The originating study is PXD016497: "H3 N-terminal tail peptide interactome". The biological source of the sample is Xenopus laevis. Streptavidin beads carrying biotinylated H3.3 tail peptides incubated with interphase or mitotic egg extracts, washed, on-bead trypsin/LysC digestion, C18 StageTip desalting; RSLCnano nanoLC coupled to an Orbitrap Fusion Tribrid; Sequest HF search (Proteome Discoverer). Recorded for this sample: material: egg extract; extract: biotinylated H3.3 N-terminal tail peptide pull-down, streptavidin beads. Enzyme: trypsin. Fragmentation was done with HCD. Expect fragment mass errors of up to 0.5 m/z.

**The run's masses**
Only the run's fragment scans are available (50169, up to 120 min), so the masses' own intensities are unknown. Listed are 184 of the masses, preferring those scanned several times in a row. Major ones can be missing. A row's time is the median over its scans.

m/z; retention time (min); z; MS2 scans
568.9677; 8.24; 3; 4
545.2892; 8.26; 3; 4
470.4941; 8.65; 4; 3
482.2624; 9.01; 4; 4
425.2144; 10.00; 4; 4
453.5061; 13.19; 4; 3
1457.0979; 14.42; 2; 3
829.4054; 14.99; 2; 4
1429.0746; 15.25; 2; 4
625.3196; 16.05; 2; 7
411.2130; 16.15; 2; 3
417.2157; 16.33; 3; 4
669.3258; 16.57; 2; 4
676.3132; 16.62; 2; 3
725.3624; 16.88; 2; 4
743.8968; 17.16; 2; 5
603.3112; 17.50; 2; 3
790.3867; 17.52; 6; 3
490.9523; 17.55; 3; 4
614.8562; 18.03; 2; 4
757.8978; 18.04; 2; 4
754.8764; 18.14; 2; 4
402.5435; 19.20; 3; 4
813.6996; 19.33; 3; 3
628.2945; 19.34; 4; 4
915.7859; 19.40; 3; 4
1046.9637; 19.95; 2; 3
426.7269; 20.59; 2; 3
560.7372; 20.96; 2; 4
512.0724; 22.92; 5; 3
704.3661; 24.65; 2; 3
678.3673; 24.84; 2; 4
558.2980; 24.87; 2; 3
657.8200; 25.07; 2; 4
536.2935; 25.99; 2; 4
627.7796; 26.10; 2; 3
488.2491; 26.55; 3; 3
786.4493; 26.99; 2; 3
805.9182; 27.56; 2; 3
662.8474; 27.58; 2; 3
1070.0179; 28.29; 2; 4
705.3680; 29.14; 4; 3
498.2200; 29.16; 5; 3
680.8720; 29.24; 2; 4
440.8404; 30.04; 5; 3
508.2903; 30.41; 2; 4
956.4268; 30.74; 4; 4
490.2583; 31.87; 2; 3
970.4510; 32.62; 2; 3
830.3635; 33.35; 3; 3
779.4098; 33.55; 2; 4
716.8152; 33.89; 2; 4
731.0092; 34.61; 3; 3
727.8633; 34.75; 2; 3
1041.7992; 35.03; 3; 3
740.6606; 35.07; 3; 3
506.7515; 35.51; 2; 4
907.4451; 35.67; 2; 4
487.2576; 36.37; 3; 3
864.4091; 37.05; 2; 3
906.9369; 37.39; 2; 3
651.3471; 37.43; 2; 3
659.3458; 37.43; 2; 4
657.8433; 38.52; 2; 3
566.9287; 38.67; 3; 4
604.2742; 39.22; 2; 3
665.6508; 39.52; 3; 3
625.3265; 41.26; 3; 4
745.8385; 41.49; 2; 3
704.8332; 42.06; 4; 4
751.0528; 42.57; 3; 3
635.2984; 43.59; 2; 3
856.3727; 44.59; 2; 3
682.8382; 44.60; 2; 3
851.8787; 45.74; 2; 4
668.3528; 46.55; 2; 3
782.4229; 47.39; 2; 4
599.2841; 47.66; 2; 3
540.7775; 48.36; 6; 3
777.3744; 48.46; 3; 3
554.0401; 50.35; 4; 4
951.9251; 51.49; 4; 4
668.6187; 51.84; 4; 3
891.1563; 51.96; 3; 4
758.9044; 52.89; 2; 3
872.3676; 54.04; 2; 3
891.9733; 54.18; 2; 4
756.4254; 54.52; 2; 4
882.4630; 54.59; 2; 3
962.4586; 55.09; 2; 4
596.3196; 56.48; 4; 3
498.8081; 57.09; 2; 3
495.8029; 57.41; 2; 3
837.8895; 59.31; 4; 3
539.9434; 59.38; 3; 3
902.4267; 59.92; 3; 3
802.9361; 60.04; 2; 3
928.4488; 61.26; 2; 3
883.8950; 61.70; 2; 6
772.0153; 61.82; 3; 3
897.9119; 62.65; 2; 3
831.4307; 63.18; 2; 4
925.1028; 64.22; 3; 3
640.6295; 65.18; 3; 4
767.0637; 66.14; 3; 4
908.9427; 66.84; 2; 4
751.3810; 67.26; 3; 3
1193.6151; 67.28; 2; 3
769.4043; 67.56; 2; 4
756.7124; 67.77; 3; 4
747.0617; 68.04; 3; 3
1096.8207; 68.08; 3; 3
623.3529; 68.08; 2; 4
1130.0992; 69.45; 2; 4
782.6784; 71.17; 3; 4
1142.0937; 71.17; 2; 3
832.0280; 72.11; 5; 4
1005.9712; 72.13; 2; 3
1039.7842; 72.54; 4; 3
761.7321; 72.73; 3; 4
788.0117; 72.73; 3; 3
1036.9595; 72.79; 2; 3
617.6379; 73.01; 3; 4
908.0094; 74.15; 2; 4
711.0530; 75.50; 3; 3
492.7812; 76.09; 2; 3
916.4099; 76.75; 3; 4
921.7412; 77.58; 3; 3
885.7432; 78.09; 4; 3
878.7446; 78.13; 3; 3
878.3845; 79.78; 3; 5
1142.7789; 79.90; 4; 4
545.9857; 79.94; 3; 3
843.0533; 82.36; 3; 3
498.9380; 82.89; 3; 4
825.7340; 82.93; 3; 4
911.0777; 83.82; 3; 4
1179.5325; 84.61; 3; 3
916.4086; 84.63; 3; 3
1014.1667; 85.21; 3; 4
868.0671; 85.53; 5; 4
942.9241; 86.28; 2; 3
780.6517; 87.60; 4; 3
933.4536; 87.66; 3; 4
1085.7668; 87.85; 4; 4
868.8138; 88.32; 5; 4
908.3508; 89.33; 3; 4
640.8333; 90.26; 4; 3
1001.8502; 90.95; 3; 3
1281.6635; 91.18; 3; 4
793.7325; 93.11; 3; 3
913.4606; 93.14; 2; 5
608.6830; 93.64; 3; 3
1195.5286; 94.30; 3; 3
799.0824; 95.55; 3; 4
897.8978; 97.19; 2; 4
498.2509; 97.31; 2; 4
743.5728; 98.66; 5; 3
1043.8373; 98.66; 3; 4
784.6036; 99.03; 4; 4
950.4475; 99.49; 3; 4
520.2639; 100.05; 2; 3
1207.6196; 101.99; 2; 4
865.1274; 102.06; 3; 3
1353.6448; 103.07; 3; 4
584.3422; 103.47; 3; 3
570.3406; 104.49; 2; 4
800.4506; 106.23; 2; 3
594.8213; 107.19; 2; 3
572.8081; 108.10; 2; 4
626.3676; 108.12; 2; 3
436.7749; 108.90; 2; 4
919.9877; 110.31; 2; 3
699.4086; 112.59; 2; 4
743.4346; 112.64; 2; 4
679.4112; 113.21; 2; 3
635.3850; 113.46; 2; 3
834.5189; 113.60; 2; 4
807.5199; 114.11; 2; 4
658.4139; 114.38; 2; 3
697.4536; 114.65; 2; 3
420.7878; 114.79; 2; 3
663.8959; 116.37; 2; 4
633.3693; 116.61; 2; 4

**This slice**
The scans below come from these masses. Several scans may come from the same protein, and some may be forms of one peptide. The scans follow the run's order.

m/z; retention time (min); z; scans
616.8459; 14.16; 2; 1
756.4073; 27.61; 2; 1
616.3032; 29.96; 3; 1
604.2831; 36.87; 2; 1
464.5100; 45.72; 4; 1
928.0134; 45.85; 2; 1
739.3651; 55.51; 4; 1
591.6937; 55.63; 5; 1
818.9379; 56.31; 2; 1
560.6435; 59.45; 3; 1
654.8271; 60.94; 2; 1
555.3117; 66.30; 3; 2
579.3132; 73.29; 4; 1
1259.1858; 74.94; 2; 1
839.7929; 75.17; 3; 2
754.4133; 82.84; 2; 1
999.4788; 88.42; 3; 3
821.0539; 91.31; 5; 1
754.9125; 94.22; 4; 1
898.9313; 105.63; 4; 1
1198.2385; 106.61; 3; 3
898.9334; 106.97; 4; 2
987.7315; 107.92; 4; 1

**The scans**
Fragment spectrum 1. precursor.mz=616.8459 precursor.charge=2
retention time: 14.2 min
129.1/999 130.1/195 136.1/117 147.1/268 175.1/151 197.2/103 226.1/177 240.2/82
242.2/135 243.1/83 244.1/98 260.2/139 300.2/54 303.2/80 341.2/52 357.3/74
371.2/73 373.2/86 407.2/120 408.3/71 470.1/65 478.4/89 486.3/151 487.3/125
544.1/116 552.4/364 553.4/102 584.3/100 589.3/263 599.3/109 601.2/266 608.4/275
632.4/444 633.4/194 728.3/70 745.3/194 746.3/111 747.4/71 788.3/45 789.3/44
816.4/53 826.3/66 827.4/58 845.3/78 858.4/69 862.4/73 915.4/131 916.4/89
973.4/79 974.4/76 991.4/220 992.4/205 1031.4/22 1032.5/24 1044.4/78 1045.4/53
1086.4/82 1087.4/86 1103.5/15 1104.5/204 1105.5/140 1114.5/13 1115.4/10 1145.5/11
Putative IDs:
1. KLEDDPKFLK | very strong
Protein: Elongation factor 1-alpha, oocyte form (P17508) (or a close relative)
Peak labels:
y1-H2O	129.1
y1	147.1
b2	242.2
y2	260.2
b3	371.2
y3	407.2
b4	486.3
y9++	552.4
b5-NH3	584.3
b5	601.2
y5	632.4
y5 13C	633.4
b7	826.3
y7	862.4
y8	991.4
y9	1104.5
y9 13C	1105.5

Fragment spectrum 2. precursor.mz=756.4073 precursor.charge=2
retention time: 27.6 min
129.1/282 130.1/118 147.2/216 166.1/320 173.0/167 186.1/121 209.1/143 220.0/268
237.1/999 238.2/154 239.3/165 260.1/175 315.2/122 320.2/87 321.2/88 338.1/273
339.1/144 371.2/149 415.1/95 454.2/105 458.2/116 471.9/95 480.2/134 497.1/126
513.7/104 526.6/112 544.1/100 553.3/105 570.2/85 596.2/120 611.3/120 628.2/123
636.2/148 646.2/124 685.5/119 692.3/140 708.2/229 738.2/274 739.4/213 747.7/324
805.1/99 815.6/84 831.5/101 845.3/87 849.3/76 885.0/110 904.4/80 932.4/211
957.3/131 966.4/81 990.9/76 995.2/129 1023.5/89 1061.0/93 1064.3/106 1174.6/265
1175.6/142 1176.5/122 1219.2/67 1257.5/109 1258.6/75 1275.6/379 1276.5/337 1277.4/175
Putative IDs:
1. VHTLETANSGLELK | very strong
Protein: Keratin, type I cytoskeletal 19 (XELAEV_18045881mg, A0A974BS38) (or a close relative)
Peak labels:
y1-H2O	129.1
y1	147.2
a2	209.1
b2	237.1
y2	260.1
b3-H2O	320.2
b3	338.1
y3-H2O	371.2
precursor-H2O++	747.7
y8	831.5
b8-NH3	849.3
y9	932.4
y11	1174.6
y11 13C	1175.6
y12	1275.6
y12 13C	1276.5

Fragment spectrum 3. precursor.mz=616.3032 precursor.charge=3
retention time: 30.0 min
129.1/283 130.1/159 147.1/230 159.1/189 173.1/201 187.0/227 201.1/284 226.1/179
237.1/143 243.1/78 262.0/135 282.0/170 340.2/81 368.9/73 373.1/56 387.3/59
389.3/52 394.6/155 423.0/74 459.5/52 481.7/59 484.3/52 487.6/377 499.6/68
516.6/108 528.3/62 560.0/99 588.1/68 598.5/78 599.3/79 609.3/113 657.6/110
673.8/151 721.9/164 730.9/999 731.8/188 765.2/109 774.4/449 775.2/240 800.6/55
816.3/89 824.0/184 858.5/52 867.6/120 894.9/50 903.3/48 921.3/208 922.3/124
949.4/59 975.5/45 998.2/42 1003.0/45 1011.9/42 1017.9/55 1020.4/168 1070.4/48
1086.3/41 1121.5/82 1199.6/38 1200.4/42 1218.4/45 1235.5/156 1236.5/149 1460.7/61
Putative IDs:
1. LSVSPQNTVGVRCDEDK | very strong
Protein: Zona pellucida sperm-binding protein 3 (XELAEV_18019354mg, A0A974HUC6)
Peak labels:
y1-H2O	129.1
y1	147.1
a2	173.1
b2	201.1
y2	262.0
y3-H2O	373.1
b4	387.3
b5	484.3
y13+++	487.6
y14+++	516.6
y11-H2O++ or y5	609.3
y12-NH3++ or y12-H2O++	673.8
y13-H2O++	721.9
y13++	730.9
y6	765.2
y14++	774.4
y15++	824.0
y16-H2O++	858.5
y16++	867.6
y8-H2O	903.3
y8	921.3
y8 13C	922.3
y9	1020.4
y10	1121.5
y11	1235.5
y11 13C	1236.5
y13	1460.7

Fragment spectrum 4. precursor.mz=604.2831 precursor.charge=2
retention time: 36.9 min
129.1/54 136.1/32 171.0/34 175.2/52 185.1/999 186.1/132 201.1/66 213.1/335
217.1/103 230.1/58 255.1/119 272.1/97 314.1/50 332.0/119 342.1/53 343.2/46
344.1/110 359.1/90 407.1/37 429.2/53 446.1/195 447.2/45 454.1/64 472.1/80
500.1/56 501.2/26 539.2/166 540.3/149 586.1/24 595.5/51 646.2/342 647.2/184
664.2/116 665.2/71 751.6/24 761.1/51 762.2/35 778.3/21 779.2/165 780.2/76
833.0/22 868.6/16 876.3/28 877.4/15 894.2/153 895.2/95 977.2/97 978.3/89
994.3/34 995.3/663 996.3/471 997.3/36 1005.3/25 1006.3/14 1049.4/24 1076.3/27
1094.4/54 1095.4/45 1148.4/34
Putative IDs:
1. LVTDDW(+31.99)SSPR | strong
Protein: Zona pellucida sperm-binding protein 3 (XELAEV_18019354mg, A0A974HUC6)
Peak labels:
y1	175.2
a2	185.1
b2	213.1
y2-NH3	255.1
y2	272.1
b3	314.1
y3-NH3	342.1
y3	359.1
b4	429.2
y4	446.1
y4 13C	447.2
y5-H2O	646.2
y5	664.2
y6-H2O	761.1
y6	779.2
y6 13C	780.2
y7-H2O	876.3
y7-H2O 13C	877.4
y7	894.2
y7 13C	895.2
y8-H2O	977.2
y8	995.3
y8 13C	996.3
y9-H2O	1076.3
y9	1094.4
y9 13C	1095.4

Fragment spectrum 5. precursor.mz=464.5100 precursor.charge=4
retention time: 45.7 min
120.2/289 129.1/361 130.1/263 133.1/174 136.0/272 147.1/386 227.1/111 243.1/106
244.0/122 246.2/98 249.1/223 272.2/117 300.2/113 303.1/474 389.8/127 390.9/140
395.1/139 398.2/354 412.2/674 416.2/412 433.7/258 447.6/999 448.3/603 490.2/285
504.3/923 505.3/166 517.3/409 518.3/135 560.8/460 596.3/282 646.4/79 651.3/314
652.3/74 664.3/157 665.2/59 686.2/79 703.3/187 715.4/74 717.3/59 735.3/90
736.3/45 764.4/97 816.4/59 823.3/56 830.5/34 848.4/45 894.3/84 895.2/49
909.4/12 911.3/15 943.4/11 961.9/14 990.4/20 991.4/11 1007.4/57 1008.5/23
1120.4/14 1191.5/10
Putative IDs:
1. NGQTREHALLAFTLGVK | very strong
Protein: Elongation factor 1-alpha, oocyte form (P17508) (or a close relative)
Peak labels:
imm(F)	120.2
y1-H2O	129.1
y1	147.1
y2	246.2
a3	272.2
b3	300.2
y3	303.1
y11+++	390.9
y4-H2O or b11+++	398.2
b7++	412.2
y4	416.2
y12+++	433.7
b8++	447.6
b9++	504.3
y5	517.3
y5 13C	518.3
b10++	560.8
b11++	596.3
y6-H2O	646.4
y6	664.3
y6 13C	665.2
b6	686.2
y7-H2O	717.3
y7	735.3
y7 13C	736.3
b7	823.3
y8-H2O	830.5
y8	848.4
b8	894.3
b8 13C	895.2
b9	1007.4
b9 13C	1008.5
b11	1191.5

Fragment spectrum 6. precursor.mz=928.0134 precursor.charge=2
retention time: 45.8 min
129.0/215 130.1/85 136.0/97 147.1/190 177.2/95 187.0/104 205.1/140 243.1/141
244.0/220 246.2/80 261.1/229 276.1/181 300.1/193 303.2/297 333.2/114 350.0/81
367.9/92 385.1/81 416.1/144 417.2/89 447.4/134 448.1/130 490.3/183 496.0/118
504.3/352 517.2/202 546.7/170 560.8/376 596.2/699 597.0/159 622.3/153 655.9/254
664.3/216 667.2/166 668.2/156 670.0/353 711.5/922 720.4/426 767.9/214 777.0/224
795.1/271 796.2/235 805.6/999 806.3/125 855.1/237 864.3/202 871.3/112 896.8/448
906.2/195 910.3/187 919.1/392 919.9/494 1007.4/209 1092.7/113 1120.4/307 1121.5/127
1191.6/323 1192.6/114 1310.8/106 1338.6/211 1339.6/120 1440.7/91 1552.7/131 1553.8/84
The same neutral mass as scan 5, in a different charge state and at about the same time. Recurring here: scan 5's b11, b11++, y1, y2, y3, y4, y5 and y6.
Putative IDs:
1. NGQTREHALLAFTLGVK | very strong
Protein: Elongation factor 1-alpha, oocyte form (P17508) (or a close relative)
Peak labels:
y1-H2O	129.0
y1	147.1
y2	246.2
b3	300.1
y3	303.2
y4	416.1
b9++	504.3
y5	517.2
b10++	560.8
b11++	596.2
y6	664.3
b12++	670.0
b13++	720.4
b14++	777.0
b15++	805.6
b7-NH3	806.3
b16++	855.1
precursor-H2O++	919.1
precursor-NH3++	919.9
b9	1007.4
b10	1120.4
b10 13C	1121.5
b11	1191.6
b11 13C	1192.6
b12	1338.6
b12 13C	1339.6
b14	1552.7
b14 13C	1553.8

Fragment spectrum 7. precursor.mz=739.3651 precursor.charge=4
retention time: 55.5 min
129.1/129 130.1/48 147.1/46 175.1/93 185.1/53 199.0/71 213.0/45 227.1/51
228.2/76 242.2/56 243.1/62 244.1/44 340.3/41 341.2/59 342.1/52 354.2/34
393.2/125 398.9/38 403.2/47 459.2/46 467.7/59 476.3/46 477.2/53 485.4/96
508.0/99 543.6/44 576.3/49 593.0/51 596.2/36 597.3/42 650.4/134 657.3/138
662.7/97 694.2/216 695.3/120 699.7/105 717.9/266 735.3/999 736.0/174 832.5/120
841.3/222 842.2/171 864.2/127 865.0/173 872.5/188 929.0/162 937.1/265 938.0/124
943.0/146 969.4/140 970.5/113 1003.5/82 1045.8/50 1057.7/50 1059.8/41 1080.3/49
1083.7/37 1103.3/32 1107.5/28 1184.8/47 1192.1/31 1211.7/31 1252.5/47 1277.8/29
Putative IDs:
1. QDDSSSAFRSPRPTPDKLQFSVDAFR | very strong
Protein: Zona pellucida sperm-binding protein 3 (XELAEV_18019354mg, A0A974HUC6)
Peak labels:
y1	175.1
y3	393.2
y8++	485.4
y4	508.0
b18+++	662.7
y6	694.2
y6 13C	695.3
y7	841.3
b17++	937.1
y25+++	943.0
y8	969.4
b19++	1057.7
y21++	1211.7

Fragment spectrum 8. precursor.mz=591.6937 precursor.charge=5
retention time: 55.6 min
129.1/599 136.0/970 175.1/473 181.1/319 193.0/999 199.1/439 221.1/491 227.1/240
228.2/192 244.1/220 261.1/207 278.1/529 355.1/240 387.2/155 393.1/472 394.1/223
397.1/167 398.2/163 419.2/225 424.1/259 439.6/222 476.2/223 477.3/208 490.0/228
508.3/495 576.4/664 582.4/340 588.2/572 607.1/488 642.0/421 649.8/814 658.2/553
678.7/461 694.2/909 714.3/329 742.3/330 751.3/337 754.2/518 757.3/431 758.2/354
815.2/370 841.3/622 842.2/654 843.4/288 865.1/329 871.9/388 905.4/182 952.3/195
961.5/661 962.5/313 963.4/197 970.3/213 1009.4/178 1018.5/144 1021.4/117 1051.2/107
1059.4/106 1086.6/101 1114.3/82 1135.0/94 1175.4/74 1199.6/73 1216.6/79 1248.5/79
Same neutral mass as scan 7, in a different charge state and at about the same time. The peaks in common include scan 7's y1, y3, y4, y6 and y7.
Putative IDs:
1. QDDSSSAFRSPRPTPDKLQFSVDAFR | strong
Protein: Zona pellucida sperm-binding protein 3 (XELAEV_18019354mg, A0A974HUC6)
Peak labels:
y1	175.1
b2-NH3	227.1
b2	244.1
y3	393.1
y4	508.3
b16+++	582.4
precursor-H2O^5	588.2
y5	607.1
y6	694.2
b15++	815.2
y7	841.3
y8-NH3	952.3
y18++	1059.4

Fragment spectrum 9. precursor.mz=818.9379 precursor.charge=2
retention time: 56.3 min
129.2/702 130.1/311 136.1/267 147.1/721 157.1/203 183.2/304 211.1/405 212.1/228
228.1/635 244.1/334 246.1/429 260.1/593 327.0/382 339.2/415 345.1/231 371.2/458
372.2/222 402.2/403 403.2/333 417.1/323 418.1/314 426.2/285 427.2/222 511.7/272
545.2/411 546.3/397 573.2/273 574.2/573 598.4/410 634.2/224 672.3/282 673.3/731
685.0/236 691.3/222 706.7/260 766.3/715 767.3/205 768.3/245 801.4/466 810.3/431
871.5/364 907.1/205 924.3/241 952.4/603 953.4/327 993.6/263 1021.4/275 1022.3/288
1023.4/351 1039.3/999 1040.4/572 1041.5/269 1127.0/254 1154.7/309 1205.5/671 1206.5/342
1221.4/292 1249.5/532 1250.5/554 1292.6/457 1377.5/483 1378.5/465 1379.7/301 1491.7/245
Putative IDs:
1. RSYPFDSVSPLQLK | very strong
Protein: Apoptosis regulatory protein Siva (XELAEV_18039747mg, A0A974H8M9)
Peak labels:
a1 or y1-H2O	129.2
imm(Y)	136.1
y1	147.1
b2	244.1
y2	260.1
y5	598.4
b5-NH3	634.2
b6	766.3
b6 13C	767.3
y8	871.5
b8	952.4
b8 13C	953.4
b9-H2O	1021.4
b9-NH3	1022.3
b9	1039.3
b9 13C	1040.4
b11	1249.5
b12	1377.5
b12 13C	1378.5

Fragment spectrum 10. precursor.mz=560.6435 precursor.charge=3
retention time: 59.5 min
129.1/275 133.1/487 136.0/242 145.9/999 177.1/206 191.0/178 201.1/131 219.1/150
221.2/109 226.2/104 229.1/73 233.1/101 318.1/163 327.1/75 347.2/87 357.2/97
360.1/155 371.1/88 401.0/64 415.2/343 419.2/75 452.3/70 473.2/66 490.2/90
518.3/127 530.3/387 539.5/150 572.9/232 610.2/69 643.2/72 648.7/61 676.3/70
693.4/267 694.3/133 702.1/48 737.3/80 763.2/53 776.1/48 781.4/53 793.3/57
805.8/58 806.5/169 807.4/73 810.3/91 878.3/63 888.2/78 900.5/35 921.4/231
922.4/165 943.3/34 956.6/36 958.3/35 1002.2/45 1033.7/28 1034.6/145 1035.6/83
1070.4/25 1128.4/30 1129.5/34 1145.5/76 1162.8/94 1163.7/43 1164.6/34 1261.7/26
Putative IDs:
1. M(+15.99)AVTVQLDLYGIGKR | very strong
Protein: Zona pellucida sperm-binding protein 3 (XELAEV_18019354mg, A0A974HUC6)
Peak labels:
imm(Y)	136.0
a2	191.0
b2	219.1
b3	318.1
y6++	347.2
y3	360.1
b7-H2O++	371.1
b4	419.2
y8-H2O++	452.3
y4	473.2
a5	490.2
b5 or y9++	518.3
y5	530.3
y10-H2O++	572.9
y6-NH3	676.3
y6	693.4
y6 13C	694.3
y7	806.5
y7 13C	807.4
y8	921.4
y8 13C	922.4
y9	1034.6
y9 13C	1035.6
y10	1162.8
y10 13C	1163.7
y11	1261.7

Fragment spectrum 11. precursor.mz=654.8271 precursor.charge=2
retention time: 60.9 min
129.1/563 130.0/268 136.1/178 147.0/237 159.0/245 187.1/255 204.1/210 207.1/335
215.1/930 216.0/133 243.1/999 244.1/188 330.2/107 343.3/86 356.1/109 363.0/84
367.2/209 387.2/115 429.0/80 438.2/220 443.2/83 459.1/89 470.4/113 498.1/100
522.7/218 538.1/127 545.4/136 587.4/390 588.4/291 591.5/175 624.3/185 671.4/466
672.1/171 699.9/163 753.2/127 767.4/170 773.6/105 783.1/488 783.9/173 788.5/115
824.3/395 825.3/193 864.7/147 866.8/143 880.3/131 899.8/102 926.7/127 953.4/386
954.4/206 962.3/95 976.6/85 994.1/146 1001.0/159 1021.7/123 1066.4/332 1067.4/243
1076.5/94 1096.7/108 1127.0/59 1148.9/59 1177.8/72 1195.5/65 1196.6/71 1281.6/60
Putative IDs:
1. LEIEAEWAYGK | very strong
Protein: peptidylprolyl isomerase (fkbp3.L, Q3B8M1)
Peak labels:
y1-H2O	129.1
imm(Y)	136.1
y1	147.0
imm(W)	159.0
y2-NH3	187.1
y2	204.1
a2	215.1
b2	243.1
b3	356.1
y3	367.2
y4	438.2
y5	624.3
y6	753.2
y7	824.3
y7 13C	825.3
y8	953.4
y8 13C	954.4
y9	1066.4
y9 13C	1067.4
y10	1195.5

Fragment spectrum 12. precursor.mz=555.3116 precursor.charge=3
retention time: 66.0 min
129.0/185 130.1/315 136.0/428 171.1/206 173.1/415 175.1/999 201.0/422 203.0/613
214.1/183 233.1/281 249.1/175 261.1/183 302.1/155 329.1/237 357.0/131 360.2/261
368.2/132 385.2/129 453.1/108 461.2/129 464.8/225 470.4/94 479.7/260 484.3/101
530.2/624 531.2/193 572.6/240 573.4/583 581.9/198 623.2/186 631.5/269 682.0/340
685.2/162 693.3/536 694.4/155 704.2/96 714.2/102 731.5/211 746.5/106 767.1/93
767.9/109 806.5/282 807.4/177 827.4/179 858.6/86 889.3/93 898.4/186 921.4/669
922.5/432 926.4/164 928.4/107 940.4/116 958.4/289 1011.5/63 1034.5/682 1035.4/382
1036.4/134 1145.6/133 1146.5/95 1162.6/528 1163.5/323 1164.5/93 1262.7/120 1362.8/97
Relative to scan 10, the neutral mass is about 16.00 Da lighter. Recurring here: scan 10's y3, y5, y6, y7, y8, y9 and y10. Moved by the same mass: scan 10's b2 to 203.0, b3 to 302.1.
Putative IDs:
1. MAVTVQLDLYGIGKR | very strong
Protein: Zona pellucida sperm-binding protein 3 (XELAEV_18019354mg, A0A974HUC6)
Peak labels:
imm(Y)	136.0
y1	175.1
b2	203.0
b3	302.1
y3	360.2
b4-H2O	385.2
y8++	461.2
b5-H2O	484.3
y5	530.2
y5 13C	531.2
y10++	581.9
y11++	631.5
y12++	682.0
y6	693.3
y6 13C	694.4
y13++	731.5
y14++	767.1
y7	806.5
y7 13C	807.4
y8	921.4
y8 13C	922.5
y9	1034.5
y9 13C	1035.4
y10-NH3	1145.6
y10-NH3 13C	1146.5
y10	1162.6
y10 13C	1163.5
y12	1362.8

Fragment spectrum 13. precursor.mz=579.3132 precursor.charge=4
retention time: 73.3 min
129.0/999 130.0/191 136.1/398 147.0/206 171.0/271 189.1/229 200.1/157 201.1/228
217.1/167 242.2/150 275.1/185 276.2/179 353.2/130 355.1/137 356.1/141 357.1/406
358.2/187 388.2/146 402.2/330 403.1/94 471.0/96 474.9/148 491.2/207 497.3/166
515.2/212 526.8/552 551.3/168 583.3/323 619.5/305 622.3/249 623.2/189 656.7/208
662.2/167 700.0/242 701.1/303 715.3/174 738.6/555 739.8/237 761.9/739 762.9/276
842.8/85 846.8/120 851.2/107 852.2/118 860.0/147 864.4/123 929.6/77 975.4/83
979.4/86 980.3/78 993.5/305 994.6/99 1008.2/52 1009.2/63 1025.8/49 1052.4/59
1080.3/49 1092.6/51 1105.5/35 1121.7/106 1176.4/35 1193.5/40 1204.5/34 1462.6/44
Putative IDs:
1. TDLEHQIENLKEELAYLKK | very strong
Protein: Keratin, type I cytoskeletal 19 (XELAEV_18045881mg, A0A974BS38) (or a close relative)
Peak labels:
y1-H2O	129.0
imm(Y)	136.1
y1	147.0
a2	189.1
b2	217.1
y2	275.1
y3	388.2
y8++	497.3
y4	551.3
y15+++	619.5
y5	622.3
y18+++	738.6
b14++	846.8
y14++	860.0
y7	864.4
y8	993.5
y8 13C	994.6
b9	1080.3
y9	1121.7
b10-NH3	1176.4
b10	1193.5

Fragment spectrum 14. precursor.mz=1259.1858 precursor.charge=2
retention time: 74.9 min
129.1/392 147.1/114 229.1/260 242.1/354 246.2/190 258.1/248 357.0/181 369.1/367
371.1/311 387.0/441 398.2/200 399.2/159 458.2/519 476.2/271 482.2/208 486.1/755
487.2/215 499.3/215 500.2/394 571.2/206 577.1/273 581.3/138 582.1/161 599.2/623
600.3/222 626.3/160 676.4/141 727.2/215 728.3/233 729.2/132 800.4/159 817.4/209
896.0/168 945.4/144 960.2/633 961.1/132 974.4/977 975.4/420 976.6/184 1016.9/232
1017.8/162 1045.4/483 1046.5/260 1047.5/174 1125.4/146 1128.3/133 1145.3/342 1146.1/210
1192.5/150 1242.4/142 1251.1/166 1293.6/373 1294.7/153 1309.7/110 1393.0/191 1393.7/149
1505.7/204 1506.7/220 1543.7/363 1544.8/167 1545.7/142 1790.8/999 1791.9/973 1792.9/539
Putative IDs:
1. VETGVLKPGMIVTFAPSNVTTEVK | very strong
Protein: Elongation factor 1-alpha, oocyte form (P17508) (or a close relative)
Peak labels:
y1-H2O	129.1
y1	147.1
b2 or y2-NH3	229.1
y2	246.2
b4-H2O	369.1
b4	387.0
a5 or y4-H2O	458.2
y4	476.2
b5	486.1
b5 13C	487.2
a6	571.2
y5	577.1
b6-H2O	581.3
b6	599.2
b6 13C	600.3
y6	676.4
b7	727.2
y17++	896.0
y18++	960.2
y9	974.4
y9 13C	975.4
y19++	1016.9
y10	1045.4
y10 13C	1046.5
b11	1125.4
y22++	1145.3
y11	1192.5
y12	1293.6
y12 13C	1294.7
y14	1505.7
y14 13C	1506.7
b15	1543.7
b15 13C	1544.8
y17	1790.8
y17 13C	1791.9

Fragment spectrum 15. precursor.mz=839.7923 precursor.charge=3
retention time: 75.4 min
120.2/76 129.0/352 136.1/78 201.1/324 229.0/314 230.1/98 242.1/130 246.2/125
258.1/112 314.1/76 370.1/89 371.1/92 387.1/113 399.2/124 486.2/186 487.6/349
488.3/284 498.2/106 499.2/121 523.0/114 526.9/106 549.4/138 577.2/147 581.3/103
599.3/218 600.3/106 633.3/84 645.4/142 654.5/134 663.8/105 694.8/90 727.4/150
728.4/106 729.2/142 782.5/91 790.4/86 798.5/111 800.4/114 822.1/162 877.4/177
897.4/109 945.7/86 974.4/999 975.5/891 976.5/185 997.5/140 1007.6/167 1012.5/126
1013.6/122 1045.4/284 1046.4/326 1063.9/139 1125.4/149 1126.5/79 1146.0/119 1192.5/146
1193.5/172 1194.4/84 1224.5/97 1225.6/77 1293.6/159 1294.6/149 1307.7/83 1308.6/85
The same neutral mass as scan 14, in a different charge state and at about the same time. Recurring here: scan 14's b6, b7, y2, y5, y9, y10, y11 and y12.
Putative IDs:
1. VETGVLKPGMIVTFAPSNVTTEVK | very strong
Protein: Elongation factor 1-alpha, oocyte form (P17508) (or a close relative)
Peak labels:
y1-H2O	129.0
a2	201.1
b2	229.0
y2	246.2
b4	387.1
b5	486.2
y9++	487.6
y5	577.2
b6-H2O	581.3
b6	599.3
b6 13C	600.3
b13-H2O++	654.5
b13++	663.8
b7	727.4
y7	790.4
y8	877.4
y9	974.4
y19-H2O++	1007.6
b10	1012.5
y10	1045.4
y11	1192.5
b12	1224.5
b12 13C	1225.6
y12	1293.6
y12 13C	1294.6
b13-H2O	1307.7

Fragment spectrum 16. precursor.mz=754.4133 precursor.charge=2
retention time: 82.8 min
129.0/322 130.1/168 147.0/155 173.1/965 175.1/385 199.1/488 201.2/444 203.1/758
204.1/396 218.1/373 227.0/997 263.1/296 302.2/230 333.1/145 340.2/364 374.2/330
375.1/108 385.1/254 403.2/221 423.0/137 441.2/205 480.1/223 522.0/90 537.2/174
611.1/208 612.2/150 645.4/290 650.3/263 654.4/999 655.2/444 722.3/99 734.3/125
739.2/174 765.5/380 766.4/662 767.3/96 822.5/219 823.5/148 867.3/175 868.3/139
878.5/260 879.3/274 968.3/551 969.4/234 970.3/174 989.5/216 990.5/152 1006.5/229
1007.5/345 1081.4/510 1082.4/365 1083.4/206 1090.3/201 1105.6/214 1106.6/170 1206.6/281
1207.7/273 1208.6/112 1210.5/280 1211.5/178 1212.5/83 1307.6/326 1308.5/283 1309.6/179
Against scan 12, the neutral mass is about 156.10 Da lighter. The peaks in common include scan 12's b2 and b3. Moved by the same mass: scan 12's y5 to 374.2 (y4 here), y6 to 537.2 (y5 here), y7 to 650.3 (y6 here), y8 to 765.5 (y7 here), y9 to 878.5 (y8 here).
Putative IDs:
1. MAVTVQLDLYGIGK | very strong
Protein: Zona pellucida sperm-binding protein 3 (XELAEV_18019354mg, A0A974HUC6)
Peak labels:
y1-H2O	129.0
y1	147.0
a2	175.1
b2	203.1
b3	302.2
y4	374.2
b4-H2O	385.1
b4	403.2
y5	537.2
y6	650.3
y7	765.5
y8	878.5
y9-NH3	989.5
y9-NH3 13C	990.5
y9	1006.5
y10	1105.6
y10 13C	1106.6
y11	1206.6

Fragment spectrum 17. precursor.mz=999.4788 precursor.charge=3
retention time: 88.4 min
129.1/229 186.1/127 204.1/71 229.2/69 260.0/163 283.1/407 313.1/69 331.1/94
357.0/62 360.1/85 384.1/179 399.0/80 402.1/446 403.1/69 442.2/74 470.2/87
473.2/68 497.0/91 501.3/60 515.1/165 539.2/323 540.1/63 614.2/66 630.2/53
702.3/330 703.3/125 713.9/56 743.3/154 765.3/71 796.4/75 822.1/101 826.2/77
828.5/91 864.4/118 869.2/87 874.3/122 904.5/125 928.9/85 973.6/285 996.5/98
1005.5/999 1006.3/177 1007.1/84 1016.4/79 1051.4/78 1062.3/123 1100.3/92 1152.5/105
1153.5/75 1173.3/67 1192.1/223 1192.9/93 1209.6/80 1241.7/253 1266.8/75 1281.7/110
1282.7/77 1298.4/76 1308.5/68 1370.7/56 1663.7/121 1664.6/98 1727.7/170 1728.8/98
Putative IDs:
1. SGDAAIVEMIPGKPM(+15.99)CVETFSDYPPLGR | very strong
Protein: Elongation factor 1-alpha, oocyte form (P17508)
Peak labels:
b3	260.0
b4-H2O	313.1
b4	331.1
b5-H2O	384.1
b5	402.1
b5 13C	403.1
y4	442.2
b6	515.1
y5	539.2
y5 13C	540.1
b7	614.2
y6	702.3
y6 13C	703.3
b8	743.3
y15++	864.4
b9	874.3
y8	904.5
y16++	928.9
b19++	973.6
y18-H2O++	996.5
y18++	1005.5
y9	1051.4
y19++	1062.3
y10	1152.5
y10 13C	1153.5
y21++	1192.1
y22++	1241.7
y11	1281.7
y11 13C	1282.7
y23++	1298.4
y15	1727.7
y15 13C	1728.8

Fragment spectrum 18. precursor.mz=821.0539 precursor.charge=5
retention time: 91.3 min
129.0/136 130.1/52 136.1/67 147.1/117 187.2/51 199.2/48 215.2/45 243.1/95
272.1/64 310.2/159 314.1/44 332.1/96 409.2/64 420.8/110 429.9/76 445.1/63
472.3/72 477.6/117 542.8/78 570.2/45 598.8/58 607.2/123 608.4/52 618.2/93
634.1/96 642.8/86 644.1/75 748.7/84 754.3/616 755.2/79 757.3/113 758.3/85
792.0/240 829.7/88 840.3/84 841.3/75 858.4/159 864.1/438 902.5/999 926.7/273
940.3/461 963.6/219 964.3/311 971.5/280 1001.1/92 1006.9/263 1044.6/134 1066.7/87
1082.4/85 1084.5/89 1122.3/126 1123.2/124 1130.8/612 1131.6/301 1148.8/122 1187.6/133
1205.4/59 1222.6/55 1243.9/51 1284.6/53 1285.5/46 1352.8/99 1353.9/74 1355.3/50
Putative IDs:
1. KEGNASGITLLEALDCIIPPQRPTNKPLRLPLQDVYK | very strong
Protein: Elongation factor 1-alpha, oocyte form (P17508)
Peak labels:
y1-H2O	129.0
imm(Y)	136.1
y1	147.1
b4++	215.2
y2	310.2
y3	409.2
b9++	429.9
a5	472.3
b11++	542.8
b6-NH3	570.2
b12++	607.2
b13++	642.8
b7	644.1
y19+++	754.3
b8	757.3
y20+++	792.0
y21+++	829.7
b24+++ or b9-H2O	840.3
b9	858.4
y22+++	864.1
y23+++	902.5
y24+++	940.3
y25+++	963.6
b10	971.5
y18++ or b21++	1082.4
b11	1084.5
y19++	1130.8
y9	1131.6
y20++ or b33-H2O+++	1187.6
y21++	1243.9
b13	1284.6
b13 13C	1285.5
y23++	1352.8

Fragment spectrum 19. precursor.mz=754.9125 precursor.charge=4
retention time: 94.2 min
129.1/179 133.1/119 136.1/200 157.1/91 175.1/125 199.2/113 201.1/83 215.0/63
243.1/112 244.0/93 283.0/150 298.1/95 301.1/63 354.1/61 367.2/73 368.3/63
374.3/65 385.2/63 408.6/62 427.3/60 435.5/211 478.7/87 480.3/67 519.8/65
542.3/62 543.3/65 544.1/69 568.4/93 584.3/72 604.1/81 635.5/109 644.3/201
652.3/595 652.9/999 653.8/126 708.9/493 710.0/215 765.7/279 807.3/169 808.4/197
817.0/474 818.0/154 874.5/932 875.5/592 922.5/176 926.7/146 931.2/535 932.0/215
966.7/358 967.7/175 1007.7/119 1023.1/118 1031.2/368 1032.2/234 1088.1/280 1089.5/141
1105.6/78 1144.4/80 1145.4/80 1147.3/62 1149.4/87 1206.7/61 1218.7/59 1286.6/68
Putative IDs:
1. EGNASGITLLEALDCIIPPQRPTNKPLR | very strong
Protein: Elongation factor 1-alpha, oocyte form (P17508)
Peak labels:
y1-H2O	157.1
y1	175.1
b3-H2O	283.0
b3	301.1
b4-H2O	354.1
y3-H2O	367.2
y3	385.2
b11++	543.3
y10++	604.1
b13++	635.5
y11++	652.9
y12++	708.9
y13++	765.7
y14++	817.0
y15++	874.5
y16++	931.2
y17++	966.7
y18++	1031.2
y20++	1144.4
b22++	1145.4
y10	1206.7
y11-NH3	1286.6

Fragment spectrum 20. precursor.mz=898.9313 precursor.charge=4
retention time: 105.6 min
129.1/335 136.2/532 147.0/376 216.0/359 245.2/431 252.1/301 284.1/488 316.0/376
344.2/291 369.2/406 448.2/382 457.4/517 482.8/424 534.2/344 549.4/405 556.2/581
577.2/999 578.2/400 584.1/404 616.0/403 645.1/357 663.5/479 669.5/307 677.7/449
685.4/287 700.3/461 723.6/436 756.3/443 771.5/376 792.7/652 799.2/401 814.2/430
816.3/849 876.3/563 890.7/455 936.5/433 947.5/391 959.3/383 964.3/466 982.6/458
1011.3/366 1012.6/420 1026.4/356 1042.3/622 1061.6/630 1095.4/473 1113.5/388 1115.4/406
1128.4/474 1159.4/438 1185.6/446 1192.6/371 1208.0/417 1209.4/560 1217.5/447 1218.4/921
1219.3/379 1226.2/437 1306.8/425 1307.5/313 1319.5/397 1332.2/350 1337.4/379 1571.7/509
Putative IDs:
1. IGYNPATVPFVPISGWHGDNMLEASTNM(+15.99)PWFK | strong
Protein: Elongation factor 1-alpha, oocyte form (P17508) (or a close relative)
Peak labels:
imm(Y)	136.2
y1	147.0
b4	448.2
y4	577.2
y4 13C	578.2
b13++	685.4
b8	816.3
y16++ or b18++	947.5
y8	1026.4
b11	1159.4
y21++	1217.5
y10	1226.2

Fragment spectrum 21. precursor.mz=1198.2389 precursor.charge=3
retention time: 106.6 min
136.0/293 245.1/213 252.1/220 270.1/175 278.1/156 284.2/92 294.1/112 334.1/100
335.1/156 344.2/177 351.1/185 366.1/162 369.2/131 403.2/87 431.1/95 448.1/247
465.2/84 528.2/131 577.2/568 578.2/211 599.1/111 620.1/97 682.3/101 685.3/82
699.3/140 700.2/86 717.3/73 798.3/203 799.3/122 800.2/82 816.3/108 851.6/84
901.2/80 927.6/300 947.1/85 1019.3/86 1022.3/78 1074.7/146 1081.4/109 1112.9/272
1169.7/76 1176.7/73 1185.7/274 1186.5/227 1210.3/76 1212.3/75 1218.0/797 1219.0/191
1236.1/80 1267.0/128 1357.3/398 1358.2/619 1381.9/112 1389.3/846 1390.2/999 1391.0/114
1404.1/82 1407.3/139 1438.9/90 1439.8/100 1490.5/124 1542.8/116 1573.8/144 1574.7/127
The same neutral mass as scan 20, in a different charge state. A modification may sit on another residue here, which would move the fragments between the two sites. Shared peaks include that scan's b4, b8, y4 and y21++.
Putative IDs:
1. IGYNPATVPFVPISGWHGDNM(+15.99)LEASTNMPWFK | strong
Protein: Elongation factor 1-alpha, oocyte form (P17508) (or a close relative)
Peak labels:
imm(Y)	136.0
y2	294.1
b3	334.1
b4	448.1
b5-NH3	528.2
y4	577.2
y4 13C	578.2
b7-H2O	699.3
b7	717.3
b8-H2O	798.3
b8-H2O 13C	799.3
b8	816.3
y9	1081.4
y19++	1112.9
y10	1210.3
y21++	1218.0
y22++	1267.0
y24++	1389.3
y25++ or b14-H2O	1438.9
b14-NH3	1439.8

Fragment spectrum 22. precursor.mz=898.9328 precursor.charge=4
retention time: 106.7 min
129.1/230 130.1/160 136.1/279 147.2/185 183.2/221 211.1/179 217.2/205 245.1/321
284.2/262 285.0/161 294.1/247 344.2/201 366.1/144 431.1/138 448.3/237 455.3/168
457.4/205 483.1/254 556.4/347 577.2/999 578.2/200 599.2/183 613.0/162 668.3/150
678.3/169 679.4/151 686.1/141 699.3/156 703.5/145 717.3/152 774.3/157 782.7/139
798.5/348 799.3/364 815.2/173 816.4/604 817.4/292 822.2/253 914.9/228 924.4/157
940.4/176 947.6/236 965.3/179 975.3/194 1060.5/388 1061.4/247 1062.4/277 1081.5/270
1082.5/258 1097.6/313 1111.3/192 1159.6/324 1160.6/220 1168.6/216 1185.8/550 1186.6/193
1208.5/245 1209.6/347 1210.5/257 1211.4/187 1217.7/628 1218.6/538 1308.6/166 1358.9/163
Same precursor as scan 20. A modification may sit on another residue here, which would move the fragments between the two sites. Shared peaks include that scan's b8, b11, y1, y4 and y21++.
Putative IDs:
1. IGYNPATVPFVPISGWHGDNM(+15.99)LEASTNMPWFK | moderate
2. IGYNPATVPFVPISGWHGDNMLEASTNM(+15.99)PWFK | very weak
Positional isomers that this scan does not fully resolve.
Protein: Elongation factor 1-alpha, oocyte form (P17508) (or a close relative)
Peak labels for the leading candidate:
y1-H2O	129.1
imm(Y)	136.1
y1	147.2
y2	294.1
b4-NH3	431.1
y4	577.2
y4 13C	578.2
b6-NH3	599.2
b7-H2O	699.3
b7	717.3
b8-NH3	799.3
b8	816.4
b8 13C	817.4
y6	822.2
b18++ or y16++	947.6
b10	1060.5
b10 13C	1061.4
b20++	1062.4
y9	1081.5
b11	1159.6
b11 13C	1160.6
y21-H2O++	1208.5
y10	1210.5
y10 13C	1211.4
y21++	1217.7

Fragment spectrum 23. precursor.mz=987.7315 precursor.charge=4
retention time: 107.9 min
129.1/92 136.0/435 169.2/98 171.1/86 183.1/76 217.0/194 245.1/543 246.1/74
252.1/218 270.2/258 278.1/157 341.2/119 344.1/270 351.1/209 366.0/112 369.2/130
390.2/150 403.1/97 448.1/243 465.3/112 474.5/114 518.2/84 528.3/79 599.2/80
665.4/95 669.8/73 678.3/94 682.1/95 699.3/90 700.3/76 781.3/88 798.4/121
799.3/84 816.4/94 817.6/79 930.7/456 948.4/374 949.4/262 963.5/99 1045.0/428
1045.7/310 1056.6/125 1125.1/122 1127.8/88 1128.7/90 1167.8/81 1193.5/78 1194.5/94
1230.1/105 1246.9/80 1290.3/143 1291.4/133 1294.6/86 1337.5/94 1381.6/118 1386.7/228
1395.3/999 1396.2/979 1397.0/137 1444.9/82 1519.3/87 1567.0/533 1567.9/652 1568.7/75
Relative to scan 20, the neutral mass is about 355.20 Da heavier. The peaks in common include that scan's b4 and b8. Shifted by that mass, divided by the ion's charge: scan 20's y8 to 1381.6 (y11 here), y21++ to 1395.3 (y24++ here).
Putative IDs:
1. IGYNPATVPFVPISGWHGDNMLEASTNMPWFKGWK | very strong
Protein: Elongation factor 1-alpha, oocyte form (P17508) (or a close relative)
Peak labels:
y1-H2O	129.1
imm(Y)	136.0
b2	171.1
y3	390.2
b4	448.1
y4	518.2
b5-NH3	528.3
b6-NH3	599.2
y5	665.4
b7-H2O	699.3
b8-H2O	798.4
b8	816.4
y24+++	930.7
y7	948.4
y7 13C	949.4
y25+++	963.5
y27+++	1045.0
y18++	1056.6
y19++	1125.1
b21++	1127.8
y31+++	1167.8
y9	1193.5
y21++	1246.9
y22++	1290.3
y10	1294.6
y23-H2O++	1337.5
y11	1381.6
y24++	1395.3
y25++	1444.9
y27++	1567.0

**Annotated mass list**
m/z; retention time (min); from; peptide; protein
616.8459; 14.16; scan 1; KLEDDPKFLK; Elongation factor 1-alpha, oocyte form (P17508) (or a close relative)
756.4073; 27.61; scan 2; VHTLETANSGLELK; Keratin, type I cytoskeletal 19 (A0A974BS38) (or a close relative)
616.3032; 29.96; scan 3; LSVSPQNTVGVRCDEDK; Zona pellucida sperm-binding protein 3 (A0A974HUC6)
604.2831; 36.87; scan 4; LVTDDW(+31.99)SSPR; Zona pellucida sperm-binding protein 3 (A0A974HUC6)
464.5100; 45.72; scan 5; NGQTREHALLAFTLGVK; Elongation factor 1-alpha, oocyte form (P17508) (or a close relative)
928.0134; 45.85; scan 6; NGQTREHALLAFTLGVK; Elongation factor 1-alpha, oocyte form (P17508) (or a close relative)
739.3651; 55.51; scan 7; QDDSSSAFRSPRPTPDKLQFSVDAFR; Zona pellucida sperm-binding protein 3 (A0A974HUC6)
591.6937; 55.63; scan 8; QDDSSSAFRSPRPTPDKLQFSVDAFR; Zona pellucida sperm-binding protein 3 (A0A974HUC6)
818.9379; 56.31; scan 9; RSYPFDSVSPLQLK; Apoptosis regulatory protein Siva (A0A974H8M9)
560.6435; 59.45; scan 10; M(+15.99)AVTVQLDLYGIGKR; Zona pellucida sperm-binding protein 3 (A0A974HUC6)
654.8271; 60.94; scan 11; LEIEAEWAYGK; fkbp3.L
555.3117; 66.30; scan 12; MAVTVQLDLYGIGKR; Zona pellucida sperm-binding protein 3 (A0A974HUC6)
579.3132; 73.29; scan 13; TDLEHQIENLKEELAYLKK; Keratin, type I cytoskeletal 19 (A0A974BS38) (or a close relative)
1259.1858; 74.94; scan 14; VETGVLKPGMIVTFAPSNVTTEVK; Elongation factor 1-alpha, oocyte form (P17508) (or a close relative)
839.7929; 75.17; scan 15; VETGVLKPGMIVTFAPSNVTTEVK; Elongation factor 1-alpha, oocyte form (P17508) (or a close relative)
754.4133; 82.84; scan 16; MAVTVQLDLYGIGK; Zona pellucida sperm-binding protein 3 (A0A974HUC6)
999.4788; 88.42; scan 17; SGDAAIVEMIPGKPM(+15.99)CVETFSDYPPLGR; Elongation factor 1-alpha, oocyte form (P17508)
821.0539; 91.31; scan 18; KEGNASGITLLEALDCIIPPQRPTNKPLRLPLQDVYK; Elongation factor 1-alpha, oocyte form (P17508)
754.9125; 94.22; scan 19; EGNASGITLLEALDCIIPPQRPTNKPLR; Elongation factor 1-alpha, oocyte form (P17508)
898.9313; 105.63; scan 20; IGYNPATVPFVPISGWHGDNMLEASTNM(+15.99)PWFK; Elongation factor 1-alpha, oocyte form (P17508) (or a close relative)
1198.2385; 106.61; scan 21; IGYNPATVPFVPISGWHGDNM(+15.99)LEASTNMPWFK; Elongation factor 1-alpha, oocyte form (P17508) (or a close relative)
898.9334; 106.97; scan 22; IGYNPATVPFVPISGWHGDNM(+15.99)LEASTNMPWFK (site uncertain); Elongation factor 1-alpha, oocyte form (P17508) (or a close relative)
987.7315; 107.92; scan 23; IGYNPATVPFVPISGWHGDNMLEASTNMPWFKGWK; Elongation factor 1-alpha, oocyte form (P17508) (or a close relative)

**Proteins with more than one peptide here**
- Scans 1, 5, 6, 14, 15, 17, 18, 19, 20, 21, 22 and 23: 8 peptides of Elongation factor 1-alpha, oocyte form (P17508). These scans cover residues 130-146, 181-215, 219-255, 267-290 and 386-423 of its 461 residues. 5 of the peptides could also come from a close relative.
- Scans 2 and 13: 2 peptides of Keratin, type I cytoskeletal 19 (XELAEV_18045881mg, A0A974BS38). These scans cover residues 142-155 and 242-260 of its 434 residues.
- Scans 3, 4, 7, 8, 10, 12 and 16: 5 peptides of Zona pellucida sperm-binding protein 3 (XELAEV_18019354mg, A0A974HUC6). These scans cover residues 63-94, 203-212 and 272-297 of its 462 residues.